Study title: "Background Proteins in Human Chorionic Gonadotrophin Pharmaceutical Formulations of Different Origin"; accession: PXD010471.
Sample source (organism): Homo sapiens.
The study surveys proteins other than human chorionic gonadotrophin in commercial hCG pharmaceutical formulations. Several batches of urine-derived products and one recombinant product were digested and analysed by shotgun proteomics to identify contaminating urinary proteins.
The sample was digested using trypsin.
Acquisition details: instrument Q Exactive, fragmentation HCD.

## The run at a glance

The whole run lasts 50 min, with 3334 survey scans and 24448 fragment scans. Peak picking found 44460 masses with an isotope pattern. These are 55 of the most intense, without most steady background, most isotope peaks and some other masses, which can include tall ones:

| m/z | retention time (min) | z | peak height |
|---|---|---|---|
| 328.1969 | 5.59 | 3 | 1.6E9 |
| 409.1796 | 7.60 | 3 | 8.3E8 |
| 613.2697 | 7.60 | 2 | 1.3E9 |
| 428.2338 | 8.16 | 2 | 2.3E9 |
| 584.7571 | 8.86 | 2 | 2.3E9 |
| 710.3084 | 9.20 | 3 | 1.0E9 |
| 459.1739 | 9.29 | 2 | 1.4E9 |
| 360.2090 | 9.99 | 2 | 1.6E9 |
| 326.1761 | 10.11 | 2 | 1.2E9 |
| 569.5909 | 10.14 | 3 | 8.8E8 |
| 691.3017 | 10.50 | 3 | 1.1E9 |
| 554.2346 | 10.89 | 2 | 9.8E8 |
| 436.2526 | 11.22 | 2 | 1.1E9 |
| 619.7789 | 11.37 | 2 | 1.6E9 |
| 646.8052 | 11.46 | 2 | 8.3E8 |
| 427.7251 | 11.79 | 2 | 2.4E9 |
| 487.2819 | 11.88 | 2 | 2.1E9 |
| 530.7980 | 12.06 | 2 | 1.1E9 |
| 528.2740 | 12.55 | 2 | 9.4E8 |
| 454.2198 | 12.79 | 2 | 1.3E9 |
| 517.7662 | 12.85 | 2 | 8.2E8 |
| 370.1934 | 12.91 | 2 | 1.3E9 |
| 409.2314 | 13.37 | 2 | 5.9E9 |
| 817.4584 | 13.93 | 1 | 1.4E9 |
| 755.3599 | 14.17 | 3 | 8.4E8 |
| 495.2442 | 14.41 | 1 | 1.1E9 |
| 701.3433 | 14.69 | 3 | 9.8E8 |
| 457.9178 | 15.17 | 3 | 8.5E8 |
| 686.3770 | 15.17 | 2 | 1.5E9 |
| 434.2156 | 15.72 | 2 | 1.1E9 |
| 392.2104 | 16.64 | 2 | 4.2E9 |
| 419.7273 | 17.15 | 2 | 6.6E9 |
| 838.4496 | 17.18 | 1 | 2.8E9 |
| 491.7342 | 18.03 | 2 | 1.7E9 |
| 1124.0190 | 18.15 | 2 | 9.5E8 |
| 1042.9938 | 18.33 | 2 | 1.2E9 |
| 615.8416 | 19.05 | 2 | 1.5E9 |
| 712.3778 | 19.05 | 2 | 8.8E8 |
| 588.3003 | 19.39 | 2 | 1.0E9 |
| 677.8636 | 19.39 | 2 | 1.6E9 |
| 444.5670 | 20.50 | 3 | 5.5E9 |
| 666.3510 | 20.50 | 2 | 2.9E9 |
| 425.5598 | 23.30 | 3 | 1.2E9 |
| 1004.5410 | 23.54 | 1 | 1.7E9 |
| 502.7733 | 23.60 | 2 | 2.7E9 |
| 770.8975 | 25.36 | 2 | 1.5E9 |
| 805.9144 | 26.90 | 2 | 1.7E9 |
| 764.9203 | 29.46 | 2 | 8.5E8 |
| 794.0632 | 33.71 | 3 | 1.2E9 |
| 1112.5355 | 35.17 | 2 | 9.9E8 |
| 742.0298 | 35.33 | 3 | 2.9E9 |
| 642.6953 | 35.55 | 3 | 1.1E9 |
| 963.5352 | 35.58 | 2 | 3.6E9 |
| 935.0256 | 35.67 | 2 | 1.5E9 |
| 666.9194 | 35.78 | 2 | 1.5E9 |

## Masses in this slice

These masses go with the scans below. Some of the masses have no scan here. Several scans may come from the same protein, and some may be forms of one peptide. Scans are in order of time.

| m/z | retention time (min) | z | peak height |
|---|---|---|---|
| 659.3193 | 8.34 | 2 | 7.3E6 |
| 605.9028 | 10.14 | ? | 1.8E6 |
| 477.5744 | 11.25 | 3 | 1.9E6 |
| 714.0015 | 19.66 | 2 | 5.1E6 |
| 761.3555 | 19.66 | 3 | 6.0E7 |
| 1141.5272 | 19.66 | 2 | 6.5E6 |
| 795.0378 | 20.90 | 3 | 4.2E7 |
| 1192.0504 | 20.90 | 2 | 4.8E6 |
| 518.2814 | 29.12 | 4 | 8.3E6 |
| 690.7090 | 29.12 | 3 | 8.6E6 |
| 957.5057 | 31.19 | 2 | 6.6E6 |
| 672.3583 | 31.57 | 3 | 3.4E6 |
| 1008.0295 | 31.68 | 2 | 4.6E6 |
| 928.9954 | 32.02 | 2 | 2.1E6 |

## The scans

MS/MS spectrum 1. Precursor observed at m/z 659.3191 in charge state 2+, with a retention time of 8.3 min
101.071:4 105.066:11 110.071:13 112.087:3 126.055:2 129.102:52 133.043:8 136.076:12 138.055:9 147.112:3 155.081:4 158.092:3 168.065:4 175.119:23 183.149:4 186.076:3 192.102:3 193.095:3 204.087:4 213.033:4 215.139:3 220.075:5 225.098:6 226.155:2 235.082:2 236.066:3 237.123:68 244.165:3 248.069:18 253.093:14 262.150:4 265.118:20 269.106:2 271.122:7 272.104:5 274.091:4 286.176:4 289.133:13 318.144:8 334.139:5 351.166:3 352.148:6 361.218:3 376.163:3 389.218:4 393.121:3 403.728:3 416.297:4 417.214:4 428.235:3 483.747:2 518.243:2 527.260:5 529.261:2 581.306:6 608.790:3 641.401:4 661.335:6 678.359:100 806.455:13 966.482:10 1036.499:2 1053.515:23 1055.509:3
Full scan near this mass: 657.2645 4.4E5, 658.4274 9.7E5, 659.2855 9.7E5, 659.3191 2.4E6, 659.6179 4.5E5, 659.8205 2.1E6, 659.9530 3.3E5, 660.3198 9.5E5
Proposed peptides: {"TYSC(cam)KPGYVSR": "99%"}
From: Beta-2-glycoprotein 1 (APOH, P02749)
Fragment ions: 678.359 is y6; 237.123 is a2; 1053.515 is y9; 175.119 is y1; 265.118 is b2; 248.069 is SC(cam) internal; 289.133 is C(cam)K internal; 806.455 is y7; 136.076 is Imm-Y; 966.482 is y8; 133.043 is Imm-C(cam); 318.144 is PGY internal; 581.306 is y5; 661.335 is y6-NH3; 352.148 is b3; 334.139 is b3-H2O; 527.260 is y9 2+; 220.075 is SC(cam)-CO internal; 262.150 is y2; 155.081 is PG internal; 417.214 is PGYV internal; 361.218 is y3; 376.163 is SC(cam)K internal; 158.092 is y1-NH3; 403.728 is y7 2+; 112.087 is Imm-R-NH3; 608.790 is y10 2+; 1036.499 is y9-NH3; 226.155 is KP internal; 483.747 is y8 2+

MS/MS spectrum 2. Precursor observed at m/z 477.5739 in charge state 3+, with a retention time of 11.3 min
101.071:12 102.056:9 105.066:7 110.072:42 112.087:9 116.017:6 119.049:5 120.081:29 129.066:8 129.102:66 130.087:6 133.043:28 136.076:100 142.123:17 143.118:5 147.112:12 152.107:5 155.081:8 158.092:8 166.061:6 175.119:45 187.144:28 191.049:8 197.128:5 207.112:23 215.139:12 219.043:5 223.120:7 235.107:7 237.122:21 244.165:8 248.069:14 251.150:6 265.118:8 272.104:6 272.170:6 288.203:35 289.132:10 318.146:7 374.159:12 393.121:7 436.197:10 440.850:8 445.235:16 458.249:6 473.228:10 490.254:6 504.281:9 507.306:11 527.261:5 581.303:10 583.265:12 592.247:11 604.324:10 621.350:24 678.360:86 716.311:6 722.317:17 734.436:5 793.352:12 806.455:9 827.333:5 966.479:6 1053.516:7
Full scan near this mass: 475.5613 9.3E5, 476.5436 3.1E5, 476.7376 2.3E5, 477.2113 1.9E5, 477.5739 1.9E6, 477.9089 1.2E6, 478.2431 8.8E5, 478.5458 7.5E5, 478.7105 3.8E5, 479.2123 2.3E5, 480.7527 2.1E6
Against scan 1, the neutral mass is about 113.08 Da heavier. Recurring here: scan 1's y1, y5, y6, y7, y8, y9 and y9 2+.
Proposed peptides: {"ITYSC(cam)KPGYVSR": "99%"}
From: Beta-2-glycoprotein 1 (APOH, P02749)
Fragment ions: 136.076 is Imm-Y; 678.360 is y6; 175.119 is y1; 133.043 is Imm-C(cam); 187.144 is a2; 215.139 is b2; 581.303 is y5; 112.087 is Imm-R-NH3; 806.455 is y7; 158.092 is y1-NH3; 1053.516 is y9; 318.146 is PGY internal; 966.479 is y8; 197.128 is b2-H2O; 527.261 is y9 2+

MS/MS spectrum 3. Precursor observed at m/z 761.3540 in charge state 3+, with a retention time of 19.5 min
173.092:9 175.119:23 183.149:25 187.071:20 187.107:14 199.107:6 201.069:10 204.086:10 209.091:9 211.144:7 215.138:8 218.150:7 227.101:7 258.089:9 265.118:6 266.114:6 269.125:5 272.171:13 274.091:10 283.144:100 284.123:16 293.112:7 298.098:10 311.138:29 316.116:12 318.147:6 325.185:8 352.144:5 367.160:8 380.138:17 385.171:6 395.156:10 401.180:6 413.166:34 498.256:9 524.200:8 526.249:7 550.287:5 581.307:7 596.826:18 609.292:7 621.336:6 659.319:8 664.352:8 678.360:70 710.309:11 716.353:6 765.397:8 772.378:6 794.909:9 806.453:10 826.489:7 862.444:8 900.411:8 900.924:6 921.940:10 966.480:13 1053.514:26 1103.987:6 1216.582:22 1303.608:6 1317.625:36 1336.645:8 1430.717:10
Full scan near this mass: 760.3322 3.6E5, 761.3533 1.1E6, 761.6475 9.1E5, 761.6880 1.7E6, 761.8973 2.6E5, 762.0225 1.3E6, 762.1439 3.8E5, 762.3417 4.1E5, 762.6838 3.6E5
Relative to scan 2, the neutral mass is about 851.34 Da heavier. The peaks in common include scan 2's y1, y5, y6, y7, y8 and y9.
Proposed peptides: {"FYEPGEEITYSC(cam)KPGYVSR": "99%"}
From: Beta-2-glycoprotein 1 (APOH, P02749)
Fragment ions: 283.144 is a2; 678.360 is y6; 1317.625 is y11; 413.166 is EPGE internal; 311.138 is b2; 1053.514 is y9; 175.119 is y1; 1216.582 is y10; 187.071 is GE internal; 284.123 is EPG internal; 187.107 is VS internal; 966.480 is y8; 316.116 is GEE internal; 921.940 is y16 2+; 1430.717 is y12; 806.453 is y7; 209.091 is EP-H2O internal; 215.138 is IT internal; 659.319 is y11 2+; 526.249 is PGEEI internal; 227.101 is EP internal; 581.307 is y5; 293.112 is YE internal; 199.107 is EP-CO internal; 265.118 is TY internal; 266.114 is EPG-H2O internal; 318.147 is PGY internal

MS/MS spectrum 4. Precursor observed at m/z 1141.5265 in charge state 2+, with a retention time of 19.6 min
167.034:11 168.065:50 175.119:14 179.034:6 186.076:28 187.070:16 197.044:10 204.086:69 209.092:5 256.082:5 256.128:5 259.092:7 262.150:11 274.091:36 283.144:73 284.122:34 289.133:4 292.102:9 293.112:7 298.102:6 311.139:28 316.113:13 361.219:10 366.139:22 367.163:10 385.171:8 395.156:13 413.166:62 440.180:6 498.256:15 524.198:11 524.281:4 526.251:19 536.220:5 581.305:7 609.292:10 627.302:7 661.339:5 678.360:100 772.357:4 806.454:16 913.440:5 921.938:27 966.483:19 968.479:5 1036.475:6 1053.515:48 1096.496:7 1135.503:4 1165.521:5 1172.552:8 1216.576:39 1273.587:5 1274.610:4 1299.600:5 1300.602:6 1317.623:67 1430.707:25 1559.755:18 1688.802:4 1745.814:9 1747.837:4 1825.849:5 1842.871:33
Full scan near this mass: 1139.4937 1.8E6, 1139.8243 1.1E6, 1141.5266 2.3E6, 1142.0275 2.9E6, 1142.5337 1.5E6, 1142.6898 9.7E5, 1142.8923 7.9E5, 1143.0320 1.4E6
Same neutral mass as scan 3, in a different charge state and at about the same time. Shared peaks include that scan's y6, y7, y8, y9, y10, y11, y12 and y16 2+.
Proposed peptides: {"FYEPGEEITYSC(cam)KPGYVSR": "99%"}
From: Beta-2-glycoprotein 1 (APOH, P02749)
Fragment ions: 678.360 is y6; 283.144 is a2; 1317.623 is y11; 413.166 is EPGE internal; 1053.515 is y9; 1216.576 is y10; 284.122 is EPG internal; 1842.871 is y16; 311.139 is b2; 921.938 is y16 2+; 1430.707 is y12; 966.483 is y8; 526.251 is PGEEI internal; 1559.755 is y13; 806.454 is y7; 187.070 is GE internal; 175.119 is y1; 316.113 is GEE internal; 262.150 is y2; 361.219 is y3; 1745.814 is y15; 581.305 is y5; 627.302 is PGEEIT internal; 293.112 is YE internal; 259.092 is EE internal; 1300.602 is y11-NH3; 298.102 is GEE-H2O internal; 440.180 is b3; 1825.849 is y16-NH3; 1688.802 is y14; 524.281 is y4; 289.133 is C(cam)K internal

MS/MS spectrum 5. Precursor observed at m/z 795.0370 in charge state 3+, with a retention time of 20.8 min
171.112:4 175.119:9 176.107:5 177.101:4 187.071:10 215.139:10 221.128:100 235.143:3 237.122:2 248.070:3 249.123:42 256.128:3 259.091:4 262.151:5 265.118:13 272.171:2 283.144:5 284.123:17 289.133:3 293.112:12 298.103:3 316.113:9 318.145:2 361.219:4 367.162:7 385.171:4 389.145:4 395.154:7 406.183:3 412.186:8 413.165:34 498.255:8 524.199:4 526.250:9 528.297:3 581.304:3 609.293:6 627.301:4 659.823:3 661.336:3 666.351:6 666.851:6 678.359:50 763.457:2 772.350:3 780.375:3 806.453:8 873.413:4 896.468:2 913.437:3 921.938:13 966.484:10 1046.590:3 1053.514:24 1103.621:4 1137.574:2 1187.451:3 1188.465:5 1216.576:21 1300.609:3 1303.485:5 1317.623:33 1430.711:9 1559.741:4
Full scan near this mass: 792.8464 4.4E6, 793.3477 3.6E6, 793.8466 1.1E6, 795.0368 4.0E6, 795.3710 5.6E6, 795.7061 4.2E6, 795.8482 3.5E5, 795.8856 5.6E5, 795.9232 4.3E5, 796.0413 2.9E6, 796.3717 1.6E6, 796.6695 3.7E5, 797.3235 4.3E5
Against scan 3, this peptide measures about 101.05 Da heavier. Shared peaks include scan 3's y6, y7, y8, y9, y10, y11, y12 and y16 2+. Moved by the same mass: that scan's b2 to 412.186 (b3 here).
Proposed peptides: {"TFYEPGEEITYSC(cam)KPGYVSR": "99%"}
From: Beta-2-glycoprotein 1 (APOH, P02749)
Fragment ions: 221.128 is a2; 678.359 is y6; 249.123 is b2; 413.165 is EPGE internal; 1317.623 is y11; 1053.514 is y9; 1216.576 is y10; 284.123 is EPG internal; 921.938 is y16 2+; 265.118 is TY internal; 293.112 is YE internal; 966.484 is y8; 215.139 is IT internal; 187.071 is GE internal; 1430.711 is y12; 526.250 is PGEEI internal; 175.119 is y1; 316.113 is GEE internal; 806.453 is y7; 412.186 is b3; 262.151 is y2; 361.219 is y3; 873.413 is y15 2+; 1559.741 is y13; 627.301 is PGEEIT internal; 259.091 is EE internal; 581.304 is y5; 780.375 is y13 2+; 298.103 is GEE-H2O internal; 248.070 is SC(cam) internal; 661.336 is y6-NH3; 289.133 is C(cam)K internal; 1300.609 is y11-NH3; 318.145 is PGY internal; 237.122 is TY-CO internal

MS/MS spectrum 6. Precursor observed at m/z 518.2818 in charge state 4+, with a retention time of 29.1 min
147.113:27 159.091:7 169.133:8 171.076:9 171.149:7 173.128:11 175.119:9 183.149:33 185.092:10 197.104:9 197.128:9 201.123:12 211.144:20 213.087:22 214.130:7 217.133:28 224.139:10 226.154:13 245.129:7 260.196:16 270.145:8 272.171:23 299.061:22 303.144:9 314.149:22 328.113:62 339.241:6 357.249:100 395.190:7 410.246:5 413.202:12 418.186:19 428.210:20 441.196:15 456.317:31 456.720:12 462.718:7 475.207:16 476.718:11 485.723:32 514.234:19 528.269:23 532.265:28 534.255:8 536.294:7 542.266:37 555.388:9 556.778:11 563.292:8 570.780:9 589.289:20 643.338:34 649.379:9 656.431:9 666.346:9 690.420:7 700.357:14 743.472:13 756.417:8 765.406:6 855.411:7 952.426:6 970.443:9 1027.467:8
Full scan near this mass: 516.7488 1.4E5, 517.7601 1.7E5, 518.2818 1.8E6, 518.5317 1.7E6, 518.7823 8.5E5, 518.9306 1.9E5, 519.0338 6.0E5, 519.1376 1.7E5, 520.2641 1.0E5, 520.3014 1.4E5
Proposed peptides: {"RTC(cam)PKPDDLPFSTVVPLK": "99%"}
From: Beta-2-glycoprotein 1 (APOH, P02749)
Fragment ions: 357.249 is y3; 328.113 is PDD internal; 542.266 is b9 2+; 643.338 is b5; 485.723 is b8 2+; 456.317 is y4; 147.113 is y1; 428.210 is b7 2+; 418.186 is b3; 260.196 is y2; 441.196 is PDDL internal; 476.718 is b8-H2O 2+; 555.388 is y5; 970.443 is b8; 666.346 is PKPDDL internal; 656.431 is y6; 855.411 is b7; 339.241 is y3-H2O; 952.426 is b8-H2O

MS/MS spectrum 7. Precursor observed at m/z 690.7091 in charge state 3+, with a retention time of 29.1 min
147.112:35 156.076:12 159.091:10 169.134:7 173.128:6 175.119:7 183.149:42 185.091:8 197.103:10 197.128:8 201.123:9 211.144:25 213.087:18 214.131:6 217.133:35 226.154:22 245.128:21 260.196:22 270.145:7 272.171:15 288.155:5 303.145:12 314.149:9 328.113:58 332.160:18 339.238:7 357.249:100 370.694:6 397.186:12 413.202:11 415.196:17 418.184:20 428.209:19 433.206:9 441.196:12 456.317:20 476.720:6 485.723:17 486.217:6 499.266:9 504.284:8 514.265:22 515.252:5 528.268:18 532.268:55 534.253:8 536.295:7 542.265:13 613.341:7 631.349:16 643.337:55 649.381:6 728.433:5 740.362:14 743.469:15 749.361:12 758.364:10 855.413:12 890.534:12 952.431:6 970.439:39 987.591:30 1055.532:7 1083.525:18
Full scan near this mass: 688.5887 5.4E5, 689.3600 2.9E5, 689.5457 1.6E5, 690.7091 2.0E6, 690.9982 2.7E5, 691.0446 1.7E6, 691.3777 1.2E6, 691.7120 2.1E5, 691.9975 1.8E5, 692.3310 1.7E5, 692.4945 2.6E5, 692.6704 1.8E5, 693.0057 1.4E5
Same neutral mass as scan 6, in a different charge state and at about the same time. Recurring here: that scan's b7 2+, b8, b8 2+, b9 2+, y1, y2, y3 and y4.
Proposed peptides: {"RTC(cam)PKPDDLPFSTVVPLK": "99%"}
From: Beta-2-glycoprotein 1 (APOH, P02749)
Fragment ions: 357.249 is y3; 328.113 is PDD internal; 643.337 is b5; 183.149 is LP-CO internal; 970.439 is b8; 147.112 is y1; 217.133 is PF-CO internal; 987.591 is y9; 211.144 is LP internal; 226.154 is PK internal; 260.196 is y2; 245.128 is PF internal; 418.184 is b3; 456.317 is y4; 428.209 is b7 2+; 332.160 is PFS internal; 213.087 is PD internal; 1083.525 is b9; 485.723 is b8 2+; 743.469 is y7; 542.265 is b9 2+; 441.196 is PDDL internal; 749.361 is b13-H2O 2+; 890.534 is y8; 855.413 is b7; 758.364 is b13 2+; 201.123 is TV internal; 314.149 is PFS-H2O internal; 433.206 is PFST internal; 197.128 is VP internal; 185.091 is PD-CO internal; 270.145 is STV-H2O internal; 339.238 is y3-H2O; 169.134 is VP-CO internal; 1055.532 is a9; 370.694 is b6 2+; 952.431 is b8-H2O; 476.720 is b8-H2O 2+; 173.128 is TV-CO internal; 288.155 is STV internal

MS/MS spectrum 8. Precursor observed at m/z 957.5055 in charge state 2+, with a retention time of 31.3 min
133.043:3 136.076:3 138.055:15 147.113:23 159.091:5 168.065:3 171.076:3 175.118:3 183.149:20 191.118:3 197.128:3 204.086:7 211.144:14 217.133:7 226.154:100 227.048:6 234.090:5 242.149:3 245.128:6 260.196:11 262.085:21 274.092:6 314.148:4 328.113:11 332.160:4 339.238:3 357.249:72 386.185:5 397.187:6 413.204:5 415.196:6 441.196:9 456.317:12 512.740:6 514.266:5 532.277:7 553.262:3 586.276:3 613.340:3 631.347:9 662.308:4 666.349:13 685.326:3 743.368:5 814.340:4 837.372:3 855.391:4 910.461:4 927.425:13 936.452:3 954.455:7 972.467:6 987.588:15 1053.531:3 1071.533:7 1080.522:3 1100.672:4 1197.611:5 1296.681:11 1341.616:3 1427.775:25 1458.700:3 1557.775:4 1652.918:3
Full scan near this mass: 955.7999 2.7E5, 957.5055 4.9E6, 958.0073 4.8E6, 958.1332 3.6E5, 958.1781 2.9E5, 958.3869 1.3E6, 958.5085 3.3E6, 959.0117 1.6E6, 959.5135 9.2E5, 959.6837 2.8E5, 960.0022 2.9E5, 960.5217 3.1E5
Against scan 6, this peptide measures about 156.10 Da lighter. The peaks in common include that scan's y1, y2, y3 and y4. Moved by the same mass: scan 6's b3 to 262.085 (b2 here), b8 to 814.340 (b7 here).
Proposed peptides: {"TC(cam)PKPDDLPFSTVVPLK": "99%"}
From: Beta-2-glycoprotein 1 (APOH, P02749)
Fragment ions: 357.249 is y3; 1427.775 is y13; 147.113 is y1; 262.085 is b2; 987.588 is y9; 666.349 is PKPDDL internal; 927.425 is b8; 456.317 is y4; 260.196 is y2; 328.113 is PDD internal; 631.347 is PFSTVV internal; 441.196 is PDDL internal; 532.277 is PFSTV internal; 512.740 is b9 2+; 234.090 is a2; 386.185 is C(cam)PK internal; 1100.672 is y10; 314.148 is PFS-H2O internal; 332.160 is PFS internal; 814.340 is b7; 1557.775 is b14; 339.238 is y3-H2O; 1652.918 is y15; 553.262 is PKPDD internal; 586.276 is b10 2+; 1341.616 is b12-H2O; 133.043 is Imm-C(cam); 1458.700 is b13

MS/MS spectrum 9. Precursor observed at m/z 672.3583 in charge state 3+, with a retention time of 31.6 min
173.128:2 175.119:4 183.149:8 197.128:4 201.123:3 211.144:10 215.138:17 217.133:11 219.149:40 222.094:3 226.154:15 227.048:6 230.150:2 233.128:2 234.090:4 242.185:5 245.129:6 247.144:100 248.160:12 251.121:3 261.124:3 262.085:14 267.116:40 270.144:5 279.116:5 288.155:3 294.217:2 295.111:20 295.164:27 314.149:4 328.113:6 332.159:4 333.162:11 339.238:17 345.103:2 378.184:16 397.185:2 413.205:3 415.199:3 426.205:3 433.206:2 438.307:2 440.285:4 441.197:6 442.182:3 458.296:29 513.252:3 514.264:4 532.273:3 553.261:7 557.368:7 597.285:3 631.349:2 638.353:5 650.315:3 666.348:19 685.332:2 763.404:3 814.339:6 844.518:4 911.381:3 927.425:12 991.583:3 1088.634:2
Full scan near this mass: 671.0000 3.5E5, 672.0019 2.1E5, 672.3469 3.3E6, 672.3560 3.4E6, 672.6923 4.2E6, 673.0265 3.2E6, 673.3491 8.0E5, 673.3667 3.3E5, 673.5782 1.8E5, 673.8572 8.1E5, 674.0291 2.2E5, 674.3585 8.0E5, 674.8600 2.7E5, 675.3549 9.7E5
Against scan 8, the neutral mass is about 101.06 Da heavier. Shared peaks include scan 8's b2, b7 and b8. Shifted by that mass: scan 8's y3 to 458.296 (y4 here), y4 to 557.368 (y5 here), y9 to 1088.634 (y10 here).
Proposed peptides: {"TC(cam)PKPDDLPFSTVVPLKT": "90%"}
From: Beta-2-glycoprotein 1 (APOH, P02749)
Fragment ions: 458.296 is y4; 666.348 is parent-H2O 3+; 339.238 is PLK internal; 262.085 is b2; 248.160 is y2; 927.425 is b8; 553.261 is PKPDD internal; 557.368 is y5; 328.113 is PDD internal; 814.339 is b7; 441.197 is PDDL internal; 270.144 is STV-H2O internal; 844.518 is y8; 234.090 is a2; 314.149 is PFS-H2O internal; 440.285 is y4-H2O; 332.159 is PFS internal; 532.273 is PFSTV internal; 991.583 is y9; 288.155 is STV internal; 631.349 is PFSTVV internal; 433.206 is PFST internal; 1088.634 is y10; 438.307 is VPLK internal; 230.150 is y2-H2O

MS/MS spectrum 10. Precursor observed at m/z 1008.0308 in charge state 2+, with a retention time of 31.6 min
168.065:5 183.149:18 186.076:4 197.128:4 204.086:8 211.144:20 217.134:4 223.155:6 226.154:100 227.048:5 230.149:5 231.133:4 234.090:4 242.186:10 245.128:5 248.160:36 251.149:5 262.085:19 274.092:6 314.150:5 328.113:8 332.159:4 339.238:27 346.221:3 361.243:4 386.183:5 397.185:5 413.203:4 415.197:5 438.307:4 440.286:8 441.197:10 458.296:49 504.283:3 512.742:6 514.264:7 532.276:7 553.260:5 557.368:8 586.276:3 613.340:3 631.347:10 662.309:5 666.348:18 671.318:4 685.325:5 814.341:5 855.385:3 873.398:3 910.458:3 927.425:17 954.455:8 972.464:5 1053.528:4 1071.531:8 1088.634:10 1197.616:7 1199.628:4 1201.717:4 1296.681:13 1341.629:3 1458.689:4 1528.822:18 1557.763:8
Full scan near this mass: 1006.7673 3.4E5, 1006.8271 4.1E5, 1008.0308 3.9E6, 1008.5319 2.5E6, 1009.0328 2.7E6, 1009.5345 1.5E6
Same neutral mass as scan 9, in a different charge state and at about the same time. Shared peaks include that scan's b2, b7, b8, y2, y4, y5 and y10.
Proposed peptides: {"TC(cam)PKPDDLPFSTVVPLKT": "99%"}
From: Beta-2-glycoprotein 1 (APOH, P02749)
Fragment ions: 458.296 is y4; 248.160 is y2; 339.238 is PLK internal; 262.085 is b2; 666.348 is PKPDDL internal; 1528.822 is y14; 927.425 is b8; 631.347 is PFSTVV internal; 441.197 is PDDL internal; 1088.634 is y10; 1557.763 is b14; 328.113 is PDD internal; 557.368 is y5; 440.286 is y4-H2O; 532.276 is PFSTV internal; 512.742 is b9 2+; 814.341 is b7; 230.149 is y2-H2O; 386.183 is C(cam)PK internal; 553.260 is PKPDD internal; 314.150 is PFS-H2O internal; 332.159 is PFS internal; 1458.689 is b13; 361.243 is y3; 438.307 is VPLK internal; 231.133 is y2-NH3; 1201.717 is y11; 234.090 is a2; 586.276 is b10 2+

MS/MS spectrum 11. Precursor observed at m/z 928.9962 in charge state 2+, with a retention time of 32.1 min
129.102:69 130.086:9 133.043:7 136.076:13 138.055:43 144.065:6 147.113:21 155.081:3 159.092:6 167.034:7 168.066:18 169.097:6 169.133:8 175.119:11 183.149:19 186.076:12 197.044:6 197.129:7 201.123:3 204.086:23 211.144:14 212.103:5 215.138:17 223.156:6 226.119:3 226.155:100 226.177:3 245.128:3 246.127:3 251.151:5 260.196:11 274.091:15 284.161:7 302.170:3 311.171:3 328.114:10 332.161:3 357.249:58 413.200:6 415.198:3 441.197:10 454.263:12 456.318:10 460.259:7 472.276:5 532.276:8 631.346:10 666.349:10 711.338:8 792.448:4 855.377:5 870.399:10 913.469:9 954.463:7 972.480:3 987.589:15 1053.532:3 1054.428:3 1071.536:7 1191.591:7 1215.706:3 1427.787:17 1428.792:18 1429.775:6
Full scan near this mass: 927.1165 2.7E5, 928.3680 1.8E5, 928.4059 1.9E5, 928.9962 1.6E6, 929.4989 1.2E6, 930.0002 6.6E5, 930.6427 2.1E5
Compared with scan 8, this peptide measures about 57.02 Da lighter. Recurring here: that scan's y1, y2, y3, y4, y9 and y13. Moved by the same mass: scan 8's b8 to 870.399.
Proposed peptides: {"TCPKPDDLPFSTVVPLK": "85%"}
From: Beta-2-glycoprotein 1 (APOH, P02749)
Fragment ions: 129.102 is y1-H2O; 357.249 is y3; 147.113 is y1; 1428.792 is y13 13C; 1427.787 is y13; 987.589 is y9; 260.196 is y2; 870.399 is b8; 456.318 is y4; 130.086 is y1-NH3; 1215.706 is y11

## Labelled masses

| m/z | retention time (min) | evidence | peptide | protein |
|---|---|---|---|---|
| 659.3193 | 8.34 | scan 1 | TYSC(cam)KPGYVSR | APOH |
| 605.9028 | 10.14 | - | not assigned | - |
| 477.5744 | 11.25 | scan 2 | ITYSC(cam)KPGYVSR | APOH |
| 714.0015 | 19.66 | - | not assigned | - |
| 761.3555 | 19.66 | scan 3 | FYEPGEEITYSC(cam)KPGYVSR | APOH |
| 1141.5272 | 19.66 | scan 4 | FYEPGEEITYSC(cam)KPGYVSR | APOH |
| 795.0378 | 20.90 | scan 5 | TFYEPGEEITYSC(cam)KPGYVSR | APOH |
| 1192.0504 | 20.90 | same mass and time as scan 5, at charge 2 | TFYEPGEEITYSC(cam)KPGYVSR | APOH |
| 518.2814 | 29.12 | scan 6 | RTC(cam)PKPDDLPFSTVVPLK | APOH |
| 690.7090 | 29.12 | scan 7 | RTC(cam)PKPDDLPFSTVVPLK | APOH |
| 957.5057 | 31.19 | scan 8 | TC(cam)PKPDDLPFSTVVPLK | APOH |
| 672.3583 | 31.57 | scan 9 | TC(cam)PKPDDLPFSTVVPLKT | APOH |
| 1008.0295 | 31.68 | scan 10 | TC(cam)PKPDDLPFSTVVPLKT | APOH |
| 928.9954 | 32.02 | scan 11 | TCPKPDDLPFSTVVPLK | APOH |

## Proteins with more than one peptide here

- Scans 1, 2, 3, 4, 5, 6, 7, 8, 9, 10 and 11: 7 peptides of Beta-2-glycoprotein 1 (APOH, P02749). These scans cover residues 21-58 of its 345 residues.